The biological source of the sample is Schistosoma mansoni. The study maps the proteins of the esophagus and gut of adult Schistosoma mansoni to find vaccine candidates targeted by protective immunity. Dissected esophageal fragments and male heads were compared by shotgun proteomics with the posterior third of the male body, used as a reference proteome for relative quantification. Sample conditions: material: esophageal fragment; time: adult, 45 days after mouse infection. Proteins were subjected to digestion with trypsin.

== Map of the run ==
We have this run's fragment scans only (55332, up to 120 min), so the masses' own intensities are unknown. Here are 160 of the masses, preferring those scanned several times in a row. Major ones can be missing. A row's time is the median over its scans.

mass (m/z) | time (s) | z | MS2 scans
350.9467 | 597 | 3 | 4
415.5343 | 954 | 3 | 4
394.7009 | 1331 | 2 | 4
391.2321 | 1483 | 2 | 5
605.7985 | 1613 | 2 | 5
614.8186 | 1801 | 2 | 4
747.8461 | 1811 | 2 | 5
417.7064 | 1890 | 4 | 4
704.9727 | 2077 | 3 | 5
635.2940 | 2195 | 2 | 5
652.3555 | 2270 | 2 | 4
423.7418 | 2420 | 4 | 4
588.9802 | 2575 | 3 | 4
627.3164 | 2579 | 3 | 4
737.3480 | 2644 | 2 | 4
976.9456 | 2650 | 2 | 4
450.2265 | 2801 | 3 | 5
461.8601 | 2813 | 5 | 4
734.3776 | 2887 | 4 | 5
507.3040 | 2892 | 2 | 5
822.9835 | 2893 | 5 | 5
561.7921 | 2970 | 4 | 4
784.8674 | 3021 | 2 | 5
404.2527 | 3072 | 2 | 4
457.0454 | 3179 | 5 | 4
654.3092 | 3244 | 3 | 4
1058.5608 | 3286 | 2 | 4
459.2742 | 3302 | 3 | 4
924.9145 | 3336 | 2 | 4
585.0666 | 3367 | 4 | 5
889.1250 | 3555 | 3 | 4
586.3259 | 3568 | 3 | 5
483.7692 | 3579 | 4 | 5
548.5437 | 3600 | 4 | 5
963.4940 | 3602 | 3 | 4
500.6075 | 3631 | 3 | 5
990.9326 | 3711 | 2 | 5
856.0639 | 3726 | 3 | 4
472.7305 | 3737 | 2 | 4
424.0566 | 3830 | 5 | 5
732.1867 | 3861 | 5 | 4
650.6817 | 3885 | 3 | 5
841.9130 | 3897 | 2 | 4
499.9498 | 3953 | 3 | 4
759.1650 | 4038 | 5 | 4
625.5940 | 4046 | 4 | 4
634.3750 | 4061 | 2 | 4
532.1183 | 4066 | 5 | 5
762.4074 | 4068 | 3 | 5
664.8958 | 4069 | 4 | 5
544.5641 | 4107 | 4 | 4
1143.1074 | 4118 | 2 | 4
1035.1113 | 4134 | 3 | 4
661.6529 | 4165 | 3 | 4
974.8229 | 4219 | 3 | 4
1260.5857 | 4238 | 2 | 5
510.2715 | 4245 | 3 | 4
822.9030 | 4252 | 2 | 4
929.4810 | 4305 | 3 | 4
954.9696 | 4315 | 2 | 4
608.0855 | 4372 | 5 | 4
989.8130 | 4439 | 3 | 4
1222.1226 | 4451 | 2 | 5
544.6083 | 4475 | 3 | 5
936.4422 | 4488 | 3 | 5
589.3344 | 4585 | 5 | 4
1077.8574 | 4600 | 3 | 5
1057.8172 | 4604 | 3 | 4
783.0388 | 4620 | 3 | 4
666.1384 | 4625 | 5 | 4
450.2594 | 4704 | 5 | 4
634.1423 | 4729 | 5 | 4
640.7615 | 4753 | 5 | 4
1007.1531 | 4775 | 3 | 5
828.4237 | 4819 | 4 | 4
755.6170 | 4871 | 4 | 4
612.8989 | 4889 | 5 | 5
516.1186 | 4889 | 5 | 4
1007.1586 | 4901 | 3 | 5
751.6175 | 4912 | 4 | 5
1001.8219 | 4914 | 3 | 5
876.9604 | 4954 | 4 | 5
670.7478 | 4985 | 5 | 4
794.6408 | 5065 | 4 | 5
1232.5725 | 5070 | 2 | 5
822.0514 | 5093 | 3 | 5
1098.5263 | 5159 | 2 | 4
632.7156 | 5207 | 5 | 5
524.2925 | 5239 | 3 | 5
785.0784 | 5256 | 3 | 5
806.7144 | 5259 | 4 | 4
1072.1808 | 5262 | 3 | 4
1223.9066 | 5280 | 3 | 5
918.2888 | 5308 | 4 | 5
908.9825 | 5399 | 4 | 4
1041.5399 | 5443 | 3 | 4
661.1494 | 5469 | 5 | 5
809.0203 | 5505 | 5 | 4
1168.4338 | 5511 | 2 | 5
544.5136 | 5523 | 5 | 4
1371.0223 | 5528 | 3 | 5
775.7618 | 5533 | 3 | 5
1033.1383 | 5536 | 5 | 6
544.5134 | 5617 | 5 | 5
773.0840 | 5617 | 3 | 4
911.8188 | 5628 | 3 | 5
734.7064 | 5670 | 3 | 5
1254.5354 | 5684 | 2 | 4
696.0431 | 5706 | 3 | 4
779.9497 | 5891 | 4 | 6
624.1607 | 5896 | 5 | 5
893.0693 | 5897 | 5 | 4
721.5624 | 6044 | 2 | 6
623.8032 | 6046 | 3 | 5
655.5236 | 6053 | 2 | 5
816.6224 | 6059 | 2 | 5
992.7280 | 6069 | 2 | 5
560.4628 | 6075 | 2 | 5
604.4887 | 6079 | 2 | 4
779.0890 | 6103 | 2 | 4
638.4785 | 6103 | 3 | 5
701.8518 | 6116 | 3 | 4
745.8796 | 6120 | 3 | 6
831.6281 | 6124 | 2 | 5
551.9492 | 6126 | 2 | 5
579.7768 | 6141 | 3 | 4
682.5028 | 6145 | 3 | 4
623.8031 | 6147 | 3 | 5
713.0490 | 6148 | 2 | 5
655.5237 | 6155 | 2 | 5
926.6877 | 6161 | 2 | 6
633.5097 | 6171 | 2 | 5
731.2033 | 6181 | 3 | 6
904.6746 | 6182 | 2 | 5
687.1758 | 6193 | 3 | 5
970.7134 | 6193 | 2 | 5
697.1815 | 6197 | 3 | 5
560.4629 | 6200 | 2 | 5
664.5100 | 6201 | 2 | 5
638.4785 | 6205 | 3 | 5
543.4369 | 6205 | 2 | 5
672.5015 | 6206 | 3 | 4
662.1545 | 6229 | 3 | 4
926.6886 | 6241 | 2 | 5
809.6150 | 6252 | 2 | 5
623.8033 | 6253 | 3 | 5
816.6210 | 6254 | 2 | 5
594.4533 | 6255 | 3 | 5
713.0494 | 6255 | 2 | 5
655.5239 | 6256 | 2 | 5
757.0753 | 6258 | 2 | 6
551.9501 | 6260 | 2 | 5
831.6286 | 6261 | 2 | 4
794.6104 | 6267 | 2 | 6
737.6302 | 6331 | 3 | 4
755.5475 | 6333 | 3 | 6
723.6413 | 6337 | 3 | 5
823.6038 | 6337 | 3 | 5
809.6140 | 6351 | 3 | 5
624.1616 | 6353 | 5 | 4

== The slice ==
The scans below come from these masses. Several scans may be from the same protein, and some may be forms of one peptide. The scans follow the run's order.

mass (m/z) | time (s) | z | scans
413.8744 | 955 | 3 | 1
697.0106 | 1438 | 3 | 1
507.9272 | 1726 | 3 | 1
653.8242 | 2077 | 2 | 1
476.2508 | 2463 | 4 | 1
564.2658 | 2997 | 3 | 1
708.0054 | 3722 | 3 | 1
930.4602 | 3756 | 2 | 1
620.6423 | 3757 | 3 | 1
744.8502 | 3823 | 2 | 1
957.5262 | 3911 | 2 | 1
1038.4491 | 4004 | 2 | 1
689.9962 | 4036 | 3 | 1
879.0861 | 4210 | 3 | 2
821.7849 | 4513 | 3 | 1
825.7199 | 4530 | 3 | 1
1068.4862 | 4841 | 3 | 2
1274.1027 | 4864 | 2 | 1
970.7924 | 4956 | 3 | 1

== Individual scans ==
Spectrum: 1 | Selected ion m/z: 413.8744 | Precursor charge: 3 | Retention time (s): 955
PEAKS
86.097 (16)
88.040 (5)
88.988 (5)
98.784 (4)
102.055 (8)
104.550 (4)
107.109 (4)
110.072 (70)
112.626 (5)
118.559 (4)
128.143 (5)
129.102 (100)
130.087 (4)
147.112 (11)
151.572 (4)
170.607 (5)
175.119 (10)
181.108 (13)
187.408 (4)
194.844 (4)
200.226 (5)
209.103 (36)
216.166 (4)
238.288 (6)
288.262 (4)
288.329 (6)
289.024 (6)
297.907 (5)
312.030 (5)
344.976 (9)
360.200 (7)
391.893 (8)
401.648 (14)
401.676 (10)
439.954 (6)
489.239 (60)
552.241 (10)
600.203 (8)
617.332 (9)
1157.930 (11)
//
Peak assignments: 175.119: y1, 360.200: y3, 489.239: y4, 617.332: y5, 209.103: b2, 552.241: b5, 181.108: a2, 86.097: imm. L/I, 88.040: imm. D, 102.055: imm. E, 110.072: imm. H
Interpretation: HALDDAKENAR
ID confidence: 0.99

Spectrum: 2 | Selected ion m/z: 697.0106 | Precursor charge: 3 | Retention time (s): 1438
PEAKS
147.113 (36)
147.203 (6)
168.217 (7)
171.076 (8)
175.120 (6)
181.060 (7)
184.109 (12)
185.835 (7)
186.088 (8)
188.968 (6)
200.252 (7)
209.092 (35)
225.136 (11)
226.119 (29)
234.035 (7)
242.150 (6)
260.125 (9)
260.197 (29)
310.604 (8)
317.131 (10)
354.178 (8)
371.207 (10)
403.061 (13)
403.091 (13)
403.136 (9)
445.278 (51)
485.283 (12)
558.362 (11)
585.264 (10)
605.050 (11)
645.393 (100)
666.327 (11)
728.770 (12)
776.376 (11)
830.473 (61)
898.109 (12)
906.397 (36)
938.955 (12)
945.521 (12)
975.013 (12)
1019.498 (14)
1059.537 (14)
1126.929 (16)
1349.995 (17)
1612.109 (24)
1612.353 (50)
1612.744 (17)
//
Peak assignments: 147.113: y1, 260.197: y2, 445.278: y4, 558.362: y5, 645.393: y6, 830.473: y8, 1059.537: y10, 371.207: b3, 225.136: b2-H2O, 226.119: b2-NH3, 354.178: b3-NH3, 186.088: internal-GQ, 242.150: internal-QL
Interpretation: NKQDKTDEADNGQSLGQLK
ID confidence: 0.90

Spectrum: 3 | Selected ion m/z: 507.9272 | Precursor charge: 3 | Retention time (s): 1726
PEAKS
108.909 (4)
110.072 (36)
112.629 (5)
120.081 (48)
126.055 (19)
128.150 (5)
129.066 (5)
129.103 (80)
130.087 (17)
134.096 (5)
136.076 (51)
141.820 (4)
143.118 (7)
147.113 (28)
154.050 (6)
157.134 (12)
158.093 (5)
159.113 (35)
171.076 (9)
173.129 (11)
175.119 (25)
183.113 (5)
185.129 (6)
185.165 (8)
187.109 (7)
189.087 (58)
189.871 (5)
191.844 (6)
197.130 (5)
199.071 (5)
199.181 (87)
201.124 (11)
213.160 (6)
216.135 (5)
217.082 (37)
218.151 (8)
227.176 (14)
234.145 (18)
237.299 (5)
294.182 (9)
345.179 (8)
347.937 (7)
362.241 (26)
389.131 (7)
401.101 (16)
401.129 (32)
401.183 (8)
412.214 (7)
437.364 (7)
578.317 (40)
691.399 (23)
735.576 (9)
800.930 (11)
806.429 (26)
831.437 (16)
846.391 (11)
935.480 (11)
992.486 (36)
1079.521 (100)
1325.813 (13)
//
Peak assignments: 147.113: y1, 234.145: y2, 362.241: y3, 578.317: y5, 691.399: y6, 806.429: y7, 935.480: y8, 992.486: y9, 1079.521: y10, 227.176: b2, 129.103: y1-H2O, 130.087: y1-NH3, 216.135: y2-H2O, 199.181: a2, 345.179: internal-TDK, 389.131: internal-SGED
Interpretation: ILSESGEDLTDKSK
ID confidence: 0.99

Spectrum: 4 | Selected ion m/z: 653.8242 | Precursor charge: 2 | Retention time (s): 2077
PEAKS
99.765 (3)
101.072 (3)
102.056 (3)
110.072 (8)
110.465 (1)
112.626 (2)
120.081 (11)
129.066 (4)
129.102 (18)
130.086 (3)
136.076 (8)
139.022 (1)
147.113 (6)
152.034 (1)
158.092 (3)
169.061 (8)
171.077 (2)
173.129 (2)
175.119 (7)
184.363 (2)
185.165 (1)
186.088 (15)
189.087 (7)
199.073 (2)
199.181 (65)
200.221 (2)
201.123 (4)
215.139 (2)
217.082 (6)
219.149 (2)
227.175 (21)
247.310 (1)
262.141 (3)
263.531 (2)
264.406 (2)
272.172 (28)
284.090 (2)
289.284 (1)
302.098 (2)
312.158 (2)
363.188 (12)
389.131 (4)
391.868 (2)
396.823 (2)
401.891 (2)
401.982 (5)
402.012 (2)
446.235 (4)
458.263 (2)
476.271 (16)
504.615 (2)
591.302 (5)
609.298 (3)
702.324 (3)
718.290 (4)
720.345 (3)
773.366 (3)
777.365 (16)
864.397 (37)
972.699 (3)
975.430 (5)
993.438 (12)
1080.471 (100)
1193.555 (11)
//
Against scan 3, this peptide measures about 215.13 Da lighter. Shared peaks include scan 3's b2 and y1. Shifted by that mass: scan 3's y5 to 363.188 (y3 here), y6 to 476.271 (y4 here), y7 to 591.302 (y5 here), y8 to 720.345 (y6 here), y9 to 777.365 (y7 here).
Peak assignments: 147.113: y1, 262.141: y2, 363.188: y3, 476.271: y4, 591.302: y5, 720.345: y6, 777.365: y7, 864.397: y8, 993.438: y9, 1080.471: y10, 1193.555: y11, 227.175: b2, 129.102: y1-H2O, 130.086: y1-NH3, 458.263: y4-H2O, 975.430: y9-H2O, 199.181: a2, 173.129: internal-LS-CO, 189.087: internal-SE-CO, 199.073: internal-SE-H2O, 201.123: internal-LS, 215.139: internal-LT, 217.082: internal-SE, 284.090: internal-GED-H2O, 302.098: internal-GED, 389.131: internal-SGED, 102.056: imm. E
Interpretation: ILSESGEDLTDK
ID confidence: 0.99

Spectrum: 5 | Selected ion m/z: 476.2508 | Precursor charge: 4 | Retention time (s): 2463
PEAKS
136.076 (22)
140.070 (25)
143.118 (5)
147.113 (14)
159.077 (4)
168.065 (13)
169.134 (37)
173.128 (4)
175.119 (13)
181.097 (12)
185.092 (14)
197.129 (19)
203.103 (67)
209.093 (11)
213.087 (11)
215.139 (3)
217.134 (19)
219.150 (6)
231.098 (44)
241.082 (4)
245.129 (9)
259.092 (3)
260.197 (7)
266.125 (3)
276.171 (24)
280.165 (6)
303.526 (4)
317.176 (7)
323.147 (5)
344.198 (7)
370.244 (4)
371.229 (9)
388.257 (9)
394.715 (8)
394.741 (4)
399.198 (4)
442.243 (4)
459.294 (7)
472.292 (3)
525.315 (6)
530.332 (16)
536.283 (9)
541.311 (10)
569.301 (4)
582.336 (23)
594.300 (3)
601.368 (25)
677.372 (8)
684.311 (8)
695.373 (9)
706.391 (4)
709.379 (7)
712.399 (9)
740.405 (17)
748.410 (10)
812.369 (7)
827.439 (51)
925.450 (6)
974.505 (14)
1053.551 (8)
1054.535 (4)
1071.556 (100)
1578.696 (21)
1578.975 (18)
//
Peak assignments: 147.113: y1, 260.197: y2, 388.257: y3, 525.315: y4, 582.336: y5, 740.405: y7, 827.439: y8, 974.505: y9, 1071.556: y10, 536.283: y10^2, 231.098: b2, 370.244: y3-H2O, 371.229: y3-NH3, 1053.551: y10-H2O, 1054.535: y10-NH3, 213.087: b2-H2O, 203.103: a2, 159.077: internal-GT, 169.134: internal-PV-CO, 197.129: internal-PV, 217.134: internal-PF-CO, 241.082: internal-EE-H2O, 245.129: internal-PF, 259.092: internal-EE, 266.125: internal-HQ, 276.171: internal-FK, 323.147: internal-GHQ, 344.198: internal-PVF, 472.292: internal-PVFK
Interpretation: TEEPVFKPFSGTGHQLK
ID confidence: 0.99
Probably co-isolated: LKLENNLAAAQLK (3+), giving 459.294: y4, 530.332: y5, 601.368: y6, 712.399: b6

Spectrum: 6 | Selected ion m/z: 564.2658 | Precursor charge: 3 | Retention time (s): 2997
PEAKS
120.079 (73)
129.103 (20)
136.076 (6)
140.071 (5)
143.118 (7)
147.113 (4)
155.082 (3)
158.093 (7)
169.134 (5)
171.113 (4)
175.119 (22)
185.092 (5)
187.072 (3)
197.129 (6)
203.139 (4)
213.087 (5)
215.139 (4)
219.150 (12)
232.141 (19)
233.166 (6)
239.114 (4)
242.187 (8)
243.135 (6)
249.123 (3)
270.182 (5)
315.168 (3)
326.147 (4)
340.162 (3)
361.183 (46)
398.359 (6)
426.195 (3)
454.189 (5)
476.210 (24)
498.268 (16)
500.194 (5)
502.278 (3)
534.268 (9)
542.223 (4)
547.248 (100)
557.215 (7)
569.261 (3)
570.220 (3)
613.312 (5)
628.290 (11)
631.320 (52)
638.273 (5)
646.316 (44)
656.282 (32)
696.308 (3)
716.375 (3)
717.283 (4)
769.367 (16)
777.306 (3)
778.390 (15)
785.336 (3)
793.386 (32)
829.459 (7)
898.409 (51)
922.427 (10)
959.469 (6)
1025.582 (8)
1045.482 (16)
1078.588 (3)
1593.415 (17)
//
Peak assignments: 175.119: y1, 232.141: y2, 361.183: y3, 476.210: y4, 547.248: y5, 646.316: y6, 793.386: y7, 922.427: y8, 340.162: b3, 500.194: b4, 557.215: b5, 656.282: b6, 769.367: b7, 898.409: b8, 1045.482: b9, 158.093: y1-NH3, 185.092: b2-H2O, 638.273: b6-H2O, 628.290: a6, 143.118: internal-VA-CO, 171.113: internal-VA, 187.072: internal-AD, 215.139: internal-LE-CO, 239.114: internal-TH, 243.135: internal-LE, 270.182: internal-GVL, 454.189: internal-HC[Carbamidomethyl]GV, 120.079: imm. F
Interpretation: TTHC[Carbamidomethyl]GVLEFVADEGR
ID confidence: 0.99

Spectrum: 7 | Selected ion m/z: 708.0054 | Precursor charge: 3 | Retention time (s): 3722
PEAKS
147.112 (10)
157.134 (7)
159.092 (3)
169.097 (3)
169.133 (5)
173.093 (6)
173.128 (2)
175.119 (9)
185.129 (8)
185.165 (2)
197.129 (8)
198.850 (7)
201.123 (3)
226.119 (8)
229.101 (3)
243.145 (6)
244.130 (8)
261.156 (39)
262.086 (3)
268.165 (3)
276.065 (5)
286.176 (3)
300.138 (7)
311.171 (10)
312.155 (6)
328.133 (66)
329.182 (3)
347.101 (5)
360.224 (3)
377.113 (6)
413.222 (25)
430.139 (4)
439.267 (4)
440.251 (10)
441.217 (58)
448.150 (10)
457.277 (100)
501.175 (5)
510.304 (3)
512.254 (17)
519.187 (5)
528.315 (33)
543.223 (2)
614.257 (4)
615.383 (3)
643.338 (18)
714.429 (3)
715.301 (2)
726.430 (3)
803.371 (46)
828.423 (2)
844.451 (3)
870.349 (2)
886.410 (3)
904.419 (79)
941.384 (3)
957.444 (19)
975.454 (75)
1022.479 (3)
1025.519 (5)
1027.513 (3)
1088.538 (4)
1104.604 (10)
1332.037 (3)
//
Peak assignments: no ion series assigned
Interpretation: none found

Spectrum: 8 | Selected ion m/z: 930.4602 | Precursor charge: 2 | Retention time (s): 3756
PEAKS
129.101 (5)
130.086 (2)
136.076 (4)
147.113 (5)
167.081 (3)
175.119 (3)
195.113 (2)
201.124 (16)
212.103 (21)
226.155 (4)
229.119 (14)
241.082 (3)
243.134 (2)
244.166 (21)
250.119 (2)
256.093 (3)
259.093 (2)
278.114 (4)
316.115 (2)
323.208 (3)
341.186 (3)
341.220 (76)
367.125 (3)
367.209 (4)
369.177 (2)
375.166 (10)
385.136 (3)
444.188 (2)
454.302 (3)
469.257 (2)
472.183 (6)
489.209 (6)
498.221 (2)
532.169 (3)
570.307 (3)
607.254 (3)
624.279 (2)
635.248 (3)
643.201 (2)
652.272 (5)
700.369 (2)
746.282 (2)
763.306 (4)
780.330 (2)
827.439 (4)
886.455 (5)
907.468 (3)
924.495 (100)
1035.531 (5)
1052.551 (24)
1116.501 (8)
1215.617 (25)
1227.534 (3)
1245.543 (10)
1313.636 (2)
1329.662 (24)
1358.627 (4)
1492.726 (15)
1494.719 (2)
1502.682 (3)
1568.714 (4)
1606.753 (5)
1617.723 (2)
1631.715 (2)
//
Peak assignments: 175.119: y1, 469.257: y3, 570.307: y4, 827.439: y7, 924.495: y8, 1052.551: y9, 1215.617: y10, 1329.662: y11, 1492.726: y12, 1606.753: y13, 907.468: y8-NH3, 1035.531: y9-NH3, 129.101: a2, 226.155: a3, 201.124: internal-SL, 212.103: internal-PN, 250.119: internal-NY-CO, 278.114: internal-NY, 375.166: internal-PNY, 489.209: internal-PNYN, 652.272: internal-PNYNY, 780.330: internal-PNYNYQ, 136.076: imm. Y
Interpretation: GVPNYNYQPGSLTFFR
ID confidence: 0.99

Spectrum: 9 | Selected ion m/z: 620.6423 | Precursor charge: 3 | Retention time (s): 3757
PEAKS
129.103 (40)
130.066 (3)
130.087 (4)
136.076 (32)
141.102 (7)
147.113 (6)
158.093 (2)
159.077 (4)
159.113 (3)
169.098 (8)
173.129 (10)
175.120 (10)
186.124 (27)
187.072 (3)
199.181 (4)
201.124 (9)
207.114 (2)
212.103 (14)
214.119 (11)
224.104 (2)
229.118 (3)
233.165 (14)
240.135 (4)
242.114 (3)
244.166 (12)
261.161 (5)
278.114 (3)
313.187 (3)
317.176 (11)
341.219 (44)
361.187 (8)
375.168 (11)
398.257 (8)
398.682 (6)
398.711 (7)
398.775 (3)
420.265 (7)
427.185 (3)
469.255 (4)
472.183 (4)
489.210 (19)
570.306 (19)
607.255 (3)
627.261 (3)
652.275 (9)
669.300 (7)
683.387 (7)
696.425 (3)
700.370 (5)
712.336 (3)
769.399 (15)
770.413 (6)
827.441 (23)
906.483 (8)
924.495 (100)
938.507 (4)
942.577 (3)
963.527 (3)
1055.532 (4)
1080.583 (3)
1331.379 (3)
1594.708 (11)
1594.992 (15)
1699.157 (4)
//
Same neutral mass as scan 8, at another charge and at about the same time. Shared peaks include that scan's y1, y3, y4, y7 and y8.
Peak assignments: 175.120: y1, 469.255: y3, 570.306: y4, 683.387: y5, 770.413: y6, 827.441: y7, 924.495: y8, 158.093: y1-NH3, 906.483: y8-H2O, 129.103: a2, 224.104: internal-PGS-H2O, 242.114: internal-PGS, 375.168: internal-PNY, 489.210: internal-PNYN, 652.275: internal-PNYNY, 136.076: imm. Y
Interpretation: GVPNYNYQPGSLTFFR
ID confidence: 0.90

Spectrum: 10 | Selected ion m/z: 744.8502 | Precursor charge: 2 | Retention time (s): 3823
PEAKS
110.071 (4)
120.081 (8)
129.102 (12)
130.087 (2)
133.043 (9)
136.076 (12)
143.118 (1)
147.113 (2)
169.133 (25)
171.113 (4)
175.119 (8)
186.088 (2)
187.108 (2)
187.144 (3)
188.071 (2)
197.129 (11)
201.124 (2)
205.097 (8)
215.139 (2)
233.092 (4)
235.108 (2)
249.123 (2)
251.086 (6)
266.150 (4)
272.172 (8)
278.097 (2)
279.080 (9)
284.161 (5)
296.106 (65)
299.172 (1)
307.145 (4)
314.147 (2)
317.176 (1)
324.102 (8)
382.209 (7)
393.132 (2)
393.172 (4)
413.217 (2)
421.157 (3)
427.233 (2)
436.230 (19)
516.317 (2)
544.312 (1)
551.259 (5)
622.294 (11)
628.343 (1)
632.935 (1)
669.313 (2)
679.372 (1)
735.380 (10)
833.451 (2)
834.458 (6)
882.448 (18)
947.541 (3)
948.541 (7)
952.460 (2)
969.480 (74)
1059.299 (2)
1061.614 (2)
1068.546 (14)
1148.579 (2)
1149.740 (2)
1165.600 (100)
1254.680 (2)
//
Peak assignments: 175.119: y1, 436.230: y3, 551.259: y4, 622.294: y5, 735.380: y6, 882.448: y7, 969.480: y8, 1068.546: y9, 1165.600: y10, 324.102: b2, 421.157: b3, 952.460: y8-NH3, 1148.579: y10-NH3, 133.043: a1, 296.106: a2, 169.133: internal-PV-CO, 187.108: internal-VS, 197.129: internal-PV, 235.108: internal-SF, 266.150: internal-PVS-H2O, 284.161: internal-PVS, 544.312: internal-PVSFL, 120.081: imm. F, 136.076: imm. Y
Interpretation: C[Carbamidomethyl]YPVSFLADNFR
ID confidence: 0.99

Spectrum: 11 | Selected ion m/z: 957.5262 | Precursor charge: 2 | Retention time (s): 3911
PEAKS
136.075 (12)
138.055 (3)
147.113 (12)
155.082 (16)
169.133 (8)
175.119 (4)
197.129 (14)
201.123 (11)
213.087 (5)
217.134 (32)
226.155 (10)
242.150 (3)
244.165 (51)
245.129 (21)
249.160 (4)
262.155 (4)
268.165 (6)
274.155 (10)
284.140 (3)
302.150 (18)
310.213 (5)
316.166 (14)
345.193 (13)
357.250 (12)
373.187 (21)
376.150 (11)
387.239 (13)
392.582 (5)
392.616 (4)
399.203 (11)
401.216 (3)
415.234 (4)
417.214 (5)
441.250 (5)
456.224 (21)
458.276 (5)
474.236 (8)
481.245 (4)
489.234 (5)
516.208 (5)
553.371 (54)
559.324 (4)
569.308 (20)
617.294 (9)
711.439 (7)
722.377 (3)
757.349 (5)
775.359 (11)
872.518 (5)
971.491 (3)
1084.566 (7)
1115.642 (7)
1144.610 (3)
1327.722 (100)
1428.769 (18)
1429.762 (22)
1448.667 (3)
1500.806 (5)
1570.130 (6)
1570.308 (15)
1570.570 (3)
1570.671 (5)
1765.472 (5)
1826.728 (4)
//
Peak assignments: 147.113: y1, 244.165: y2, 357.250: y3, 553.371: y5, 711.439: y7, 1115.642: y10, 1327.722: y12, 1428.769: y13, 268.165: b3, 415.234: b4, 226.155: y2-H2O, 569.308: b6-H2O, 387.239: a4, 155.082: internal-GP, 169.133: internal-PV-CO, 197.129: internal-PV, 213.087: internal-PD, 217.134: internal-PF-CO, 242.150: internal-IQ, 245.129: internal-PF, 302.150: internal-GPF, 310.213: internal-PVL, 316.166: internal-PFA, 373.187: internal-GPFA, 376.150: internal-PDY, 417.214: internal-PFAT, 489.234: internal-PDYI, 617.294: internal-PDYIQ, 136.075: imm. Y, 1429.762: y13+i
Interpretation: IGPFATPDYIQSAPVLPK
ID confidence: 0.99

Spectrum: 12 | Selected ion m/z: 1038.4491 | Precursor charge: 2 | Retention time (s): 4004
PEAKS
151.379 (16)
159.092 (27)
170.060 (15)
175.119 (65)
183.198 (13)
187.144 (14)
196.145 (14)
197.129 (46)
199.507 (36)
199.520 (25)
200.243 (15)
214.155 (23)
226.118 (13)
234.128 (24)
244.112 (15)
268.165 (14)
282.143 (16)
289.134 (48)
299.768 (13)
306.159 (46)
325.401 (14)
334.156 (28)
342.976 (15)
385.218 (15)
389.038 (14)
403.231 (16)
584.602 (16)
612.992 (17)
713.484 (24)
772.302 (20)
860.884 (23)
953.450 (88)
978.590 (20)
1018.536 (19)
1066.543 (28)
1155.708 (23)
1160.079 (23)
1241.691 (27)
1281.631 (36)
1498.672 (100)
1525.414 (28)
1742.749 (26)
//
Peak assignments: 175.119: y1, 403.231: y3, 953.450: y7, 1066.543: y8, 1281.631: y10, 1498.672: y12, 1742.749: y14, 334.156: b2, 385.218: y3-H2O, 306.159: a2, 159.092: imm. W
Interpretation: WFEDGC[Carbamidomethyl]TNIC[Carbamidomethyl]YNILDR
ID confidence: 0.90

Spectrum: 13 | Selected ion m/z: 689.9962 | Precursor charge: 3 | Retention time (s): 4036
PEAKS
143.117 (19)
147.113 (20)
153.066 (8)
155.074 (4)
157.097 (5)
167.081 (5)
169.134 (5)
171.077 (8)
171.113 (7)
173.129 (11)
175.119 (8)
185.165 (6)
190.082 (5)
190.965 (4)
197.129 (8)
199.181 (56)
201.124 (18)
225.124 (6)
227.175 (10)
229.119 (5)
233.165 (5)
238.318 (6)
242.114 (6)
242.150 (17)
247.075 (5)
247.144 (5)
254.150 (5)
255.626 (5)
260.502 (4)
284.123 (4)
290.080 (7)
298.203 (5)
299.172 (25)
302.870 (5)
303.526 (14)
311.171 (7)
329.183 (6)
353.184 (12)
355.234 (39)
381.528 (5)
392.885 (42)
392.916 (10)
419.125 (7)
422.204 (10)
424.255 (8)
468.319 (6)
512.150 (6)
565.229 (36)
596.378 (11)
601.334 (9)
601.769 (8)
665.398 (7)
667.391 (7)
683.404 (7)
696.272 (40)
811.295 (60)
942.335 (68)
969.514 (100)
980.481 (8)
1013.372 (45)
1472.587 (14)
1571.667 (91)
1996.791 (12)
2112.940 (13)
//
Peak assignments: 147.113: y1, 565.229: y4, 696.272: y5, 811.295: y6, 942.335: y7, 1013.372: y8, 227.175: b2, 355.234: b3, 468.319: b4, 596.378: b5, 683.404: b6, 665.398: b6-H2O, 199.181: a2, 173.129: internal-SI-CO, 201.124: internal-SI, 242.150: internal-IQ, 247.075: internal-MD, 290.080: internal-C[Carbamidomethyl]E, 311.171: internal-LQS-H2O, 329.183: internal-LQS, 419.125: internal-C[Carbamidomethyl]EE
Interpretation: LIQLQSIASTAMDMC[Carbamidomethyl]EEK
ID confidence: 0.99

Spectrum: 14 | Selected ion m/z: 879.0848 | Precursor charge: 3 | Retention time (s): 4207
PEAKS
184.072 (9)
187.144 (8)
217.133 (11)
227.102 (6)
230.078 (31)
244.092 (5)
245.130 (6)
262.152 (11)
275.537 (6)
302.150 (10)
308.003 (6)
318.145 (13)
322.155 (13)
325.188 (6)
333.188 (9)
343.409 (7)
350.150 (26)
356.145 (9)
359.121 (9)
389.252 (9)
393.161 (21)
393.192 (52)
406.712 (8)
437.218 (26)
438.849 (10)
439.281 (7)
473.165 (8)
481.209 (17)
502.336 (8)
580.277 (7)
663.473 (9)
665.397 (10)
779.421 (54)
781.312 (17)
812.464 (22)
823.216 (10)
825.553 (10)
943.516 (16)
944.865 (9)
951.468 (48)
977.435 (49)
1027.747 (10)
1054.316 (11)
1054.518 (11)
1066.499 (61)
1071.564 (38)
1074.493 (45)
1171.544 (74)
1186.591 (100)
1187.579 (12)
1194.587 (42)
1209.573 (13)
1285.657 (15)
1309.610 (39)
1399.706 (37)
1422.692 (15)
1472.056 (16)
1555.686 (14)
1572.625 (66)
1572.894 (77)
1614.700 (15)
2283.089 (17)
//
Peak assignments: 333.188: y3, 779.421: y6, 951.468: y8, 1066.499: y9, 1194.587: y10, 1309.610: y11, 1422.692: y12, 245.130: b2, 302.150: b3, 217.133: a2, 230.078: internal-GDG, 244.092: internal-AGD, 318.145: internal-PGY, 481.209: internal-PGYY, 580.277: internal-PGYYV
Interpretation: FPGYYVAGDGSVLDKDGDFWITGR
ID confidence: 0.90

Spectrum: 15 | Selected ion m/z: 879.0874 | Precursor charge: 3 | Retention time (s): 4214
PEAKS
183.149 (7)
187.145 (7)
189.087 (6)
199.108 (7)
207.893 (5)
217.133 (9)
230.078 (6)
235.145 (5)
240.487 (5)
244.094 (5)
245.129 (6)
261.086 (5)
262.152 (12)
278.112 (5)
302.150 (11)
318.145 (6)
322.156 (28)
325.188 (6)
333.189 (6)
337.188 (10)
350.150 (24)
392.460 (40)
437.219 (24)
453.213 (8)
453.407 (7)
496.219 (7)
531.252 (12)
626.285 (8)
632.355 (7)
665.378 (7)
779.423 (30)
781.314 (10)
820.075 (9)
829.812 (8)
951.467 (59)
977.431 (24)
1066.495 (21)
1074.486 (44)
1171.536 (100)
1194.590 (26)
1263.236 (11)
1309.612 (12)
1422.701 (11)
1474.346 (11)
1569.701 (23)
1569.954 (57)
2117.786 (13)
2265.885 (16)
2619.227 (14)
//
Same precursor as scan 14 and at about the same time. Shared peaks include scan 14's b3, y3, y6, y8, y9, y10, y11 and y12.
Peak assignments: 333.189: y3, 632.355: y5, 779.423: y6, 951.467: y8, 1066.495: y9, 1194.590: y10, 1309.612: y11, 1422.701: y12, 245.129: b2, 302.150: b3, 217.133: a2, 230.078: internal-GDG, 244.094: internal-AGD, 318.145: internal-PGY
Interpretation: FPGYYVAGDGSVLDKDGDFWITGR
ID confidence: 0.90

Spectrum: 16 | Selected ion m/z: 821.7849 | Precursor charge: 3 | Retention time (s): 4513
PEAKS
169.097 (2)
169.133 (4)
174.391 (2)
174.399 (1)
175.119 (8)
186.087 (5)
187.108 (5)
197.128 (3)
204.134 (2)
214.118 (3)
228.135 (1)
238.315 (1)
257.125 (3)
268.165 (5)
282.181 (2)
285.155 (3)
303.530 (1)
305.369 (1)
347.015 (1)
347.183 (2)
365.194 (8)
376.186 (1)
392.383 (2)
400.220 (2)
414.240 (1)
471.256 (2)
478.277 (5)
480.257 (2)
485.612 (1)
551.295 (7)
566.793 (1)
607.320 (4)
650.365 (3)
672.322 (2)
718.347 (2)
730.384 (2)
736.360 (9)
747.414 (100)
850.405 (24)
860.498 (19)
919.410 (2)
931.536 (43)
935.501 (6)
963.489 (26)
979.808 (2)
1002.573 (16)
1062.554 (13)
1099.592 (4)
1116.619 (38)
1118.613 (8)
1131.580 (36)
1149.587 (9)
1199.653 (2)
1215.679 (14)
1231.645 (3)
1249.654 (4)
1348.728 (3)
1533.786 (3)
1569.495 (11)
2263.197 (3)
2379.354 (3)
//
Peak assignments: 175.119: y1, 480.257: y4, 551.295: y5, 650.365: y6, 747.414: y7, 860.498: y8, 931.536: y9, 1002.573: y10, 1116.619: y11, 1215.679: y12, 1118.613: y22^2, 228.135: b2, 365.194: b3, 478.277: b4, 607.320: b5, 736.360: b6, 850.405: b8, 963.489: b9, 1062.554: b10, 1149.587: b11, 730.384: y7-NH3, 1099.592: y11-NH3, 347.183: b3-H2O, 718.347: b6-H2O, 1131.580: b11-H2O, 1231.645: b12-NH3, 169.097: internal-VS-H2O, 169.133: internal-PV-CO, 186.087: internal-NA, 187.108: internal-VS, 197.128: internal-PV, 214.118: internal-VN, 257.125: internal-NAA, 268.165: internal-PVA, 282.181: internal-ALP, 285.155: internal-VNA, 400.220: internal-SVVN
Interpretation: NLHLEEGGLVSVVNAALPVASFAR
ID confidence: 0.99

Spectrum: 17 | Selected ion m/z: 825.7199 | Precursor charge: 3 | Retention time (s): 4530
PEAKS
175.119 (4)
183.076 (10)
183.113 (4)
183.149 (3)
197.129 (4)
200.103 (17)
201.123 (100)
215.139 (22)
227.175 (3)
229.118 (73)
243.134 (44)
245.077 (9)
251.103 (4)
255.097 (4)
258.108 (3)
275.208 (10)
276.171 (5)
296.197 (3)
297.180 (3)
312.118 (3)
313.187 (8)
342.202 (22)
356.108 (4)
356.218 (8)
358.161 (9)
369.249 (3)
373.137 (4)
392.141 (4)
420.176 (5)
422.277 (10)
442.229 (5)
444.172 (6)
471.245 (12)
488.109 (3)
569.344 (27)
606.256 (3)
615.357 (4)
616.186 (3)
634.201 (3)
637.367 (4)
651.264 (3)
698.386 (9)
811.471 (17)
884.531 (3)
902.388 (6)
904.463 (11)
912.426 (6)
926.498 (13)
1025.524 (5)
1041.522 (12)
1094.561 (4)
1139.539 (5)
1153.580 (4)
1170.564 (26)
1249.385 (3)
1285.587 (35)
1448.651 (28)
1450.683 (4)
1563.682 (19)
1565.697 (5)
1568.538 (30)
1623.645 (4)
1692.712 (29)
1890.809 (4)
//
Peak assignments: 275.208: y2, 422.277: y3, 569.344: y4, 698.386: y5, 811.471: y6, 926.498: y7, 1041.522: y8, 1170.564: y9, 1285.587: y10, 1448.651: y11, 1563.682: y12, 1692.712: y13, 229.118: b2, 342.202: b3, 471.245: b4, 902.388: y14-NH3^2, 201.123: a2, 200.103: internal-AQ, 215.139: internal-LE-CO, 227.175: internal-LL, 243.134: internal-LE, 245.077: internal-ED, 258.108: internal-QE, 276.171: internal-FK, 313.187: internal-LAQ, 356.218: internal-LLE, 358.161: internal-DLE, 373.137: internal-QED, 442.229: internal-ELAQ, 444.172: internal-AQED
Interpretation: DLLELAQEDYDEDDLEFFKK
ID confidence: 0.99

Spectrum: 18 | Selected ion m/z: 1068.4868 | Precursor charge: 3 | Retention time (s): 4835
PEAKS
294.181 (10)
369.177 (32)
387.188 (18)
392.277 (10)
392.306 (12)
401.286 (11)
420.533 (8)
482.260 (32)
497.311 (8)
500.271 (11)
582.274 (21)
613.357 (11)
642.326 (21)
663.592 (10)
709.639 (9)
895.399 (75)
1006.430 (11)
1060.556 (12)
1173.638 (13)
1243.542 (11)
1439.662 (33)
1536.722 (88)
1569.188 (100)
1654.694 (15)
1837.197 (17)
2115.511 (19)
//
Peak assignments: 582.274: y6, 895.399: y9, 1243.542: y12, 1439.662: y14, 1536.722: y15, 387.188: b4, 500.271: b5, 613.357: b6, 1006.430: y10-NH3, 369.177: b4-H2O, 482.260: b5-H2O, 294.181: internal-PPV, 642.326: internal-PPVGYQ
Interpretation: DAVTIIEC[Carbamidomethyl]DMSVDFAPPVGYQPTDSSSSSK
ID confidence: 0.90

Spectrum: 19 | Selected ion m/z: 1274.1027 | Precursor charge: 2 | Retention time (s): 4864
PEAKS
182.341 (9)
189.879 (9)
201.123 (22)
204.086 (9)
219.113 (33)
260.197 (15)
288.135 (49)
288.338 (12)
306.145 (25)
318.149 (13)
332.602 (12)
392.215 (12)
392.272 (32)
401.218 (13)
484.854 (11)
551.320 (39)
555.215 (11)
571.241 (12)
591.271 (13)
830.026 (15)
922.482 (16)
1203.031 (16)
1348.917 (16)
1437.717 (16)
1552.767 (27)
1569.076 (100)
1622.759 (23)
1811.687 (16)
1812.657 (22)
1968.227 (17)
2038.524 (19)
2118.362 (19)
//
Peak assignments: 260.197: y2, 551.320: y5, 922.482: y8, 1437.717: y13, 219.113: b2, 306.145: b3, 288.135: b3-H2O, 401.218: b4-H2O
Interpretation: AFSLYDLDANGTIEDEELSGFLK
ID confidence: 0.90

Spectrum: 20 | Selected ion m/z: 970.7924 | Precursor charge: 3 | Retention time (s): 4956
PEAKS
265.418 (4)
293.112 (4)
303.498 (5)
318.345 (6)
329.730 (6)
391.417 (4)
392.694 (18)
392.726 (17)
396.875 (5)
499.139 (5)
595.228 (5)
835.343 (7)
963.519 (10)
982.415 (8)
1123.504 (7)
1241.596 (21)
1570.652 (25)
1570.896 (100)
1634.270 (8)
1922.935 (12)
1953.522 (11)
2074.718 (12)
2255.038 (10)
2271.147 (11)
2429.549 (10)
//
Peak assignments: 963.519: y8, 1241.596: y10, 835.343: b7, 982.415: b8
Interpretation: IANEDYEFGDTSTLLDYSC[Carbamidomethyl]LETLIK
ID confidence: 0.60
Not ruled out: another sequence or form, probability 0.40

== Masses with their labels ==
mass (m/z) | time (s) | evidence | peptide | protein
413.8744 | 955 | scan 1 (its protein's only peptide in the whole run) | HALDDAKENAR | Putative lupus la ribonucleoprotein (A0A3Q0KKC9) (rests on one peptide)
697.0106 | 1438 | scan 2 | NKQDKTDEADNGQSLGQLK | Putative ubiquitin fusion degradaton protein (A0A3Q0KUV5)
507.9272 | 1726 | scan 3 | ILSESGEDLTDKSK | acetate--CoA ligase (G4VI74)
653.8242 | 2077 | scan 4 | ILSESGEDLTDK | acetate--CoA ligase (G4VI74)
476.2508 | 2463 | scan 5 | TEEPVFKPFSGTGHQLK | Putative ubiquitin fusion degradaton protein (A0A3Q0KUV5)
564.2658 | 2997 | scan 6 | TTHC[Carbamidomethyl]GVLEFVADEGR | Putative ubiquitin fusion degradaton protein (A0A3Q0KUV5)
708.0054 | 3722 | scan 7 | unlabelled | -
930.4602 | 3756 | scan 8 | GVPNYNYQPGSLTFFR | Putative ubiquitin fusion degradaton protein (A0A3Q0KUV5)
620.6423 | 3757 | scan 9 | GVPNYNYQPGSLTFFR | Putative ubiquitin fusion degradaton protein (A0A3Q0KUV5)
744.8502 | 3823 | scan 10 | C[Carbamidomethyl]YPVSFLADNFR | Putative ubiquitin fusion degradaton protein (A0A3Q0KUV5)
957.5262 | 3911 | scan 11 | IGPFATPDYIQSAPVLPK | acetate--CoA ligase (G4VI74)
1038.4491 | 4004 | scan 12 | WFEDGC[Carbamidomethyl]TNIC[Carbamidomethyl]YNILDR | acetate--CoA ligase (G4VI74)
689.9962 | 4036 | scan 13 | LIQLQSIASTAMDMC[Carbamidomethyl]EEK | acetate--CoA ligase (G4VI74)
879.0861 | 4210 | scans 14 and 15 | FPGYYVAGDGSVLDKDGDFWITGR | acetate--CoA ligase (G4VI74)
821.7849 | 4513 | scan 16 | NLHLEEGGLVSVVNAALPVASFAR | Putative ubiquitin fusion degradaton protein (A0A3Q0KUV5)
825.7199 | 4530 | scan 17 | DLLELAQEDYDEDDLEFFKK | Calbindin-32, putative (A0A3Q0KMU9)
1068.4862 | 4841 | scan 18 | DAVTIIEC[Carbamidomethyl]DMSVDFAPPVGYQPTDSSSSSK | Putative ubiquitin fusion degradaton protein (A0A3Q0KUV5)
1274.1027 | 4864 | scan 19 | AFSLYDLDANGTIEDEELSGFLK | Calbindin-32, putative (A0A3Q0KMU9)
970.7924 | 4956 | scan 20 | IANEDYEFGDTSTLLDYSC[Carbamidomethyl]LETLIK (uncertain) | acetate--CoA ligase (G4VI74), if the peptide is right

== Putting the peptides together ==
- Scans 2, 5, 6, 8, 9, 10, 16 and 18: 7 peptides of Putative ubiquitin fusion degradaton protein (A0A3Q0KUV5). These scans cover residues 19-30, 70-84, 94-117, 171-200, 236-254, 259-274 and 284-300 of its 304 residues.
- Scans 3, 4, 11, 12, 13, 14 and 15: 6 peptides of acetate--CoA ligase (G4VI74). These scans cover residues 71-86, 198-215, 480-493, 531-554 and 638-655 of its 701 residues. Scan 20 may belong here too.
- Scans 17 and 19: 2 peptides of Calbindin-32, putative (A0A3Q0KMU9). These scans cover residues 222-264 of its 298 residues.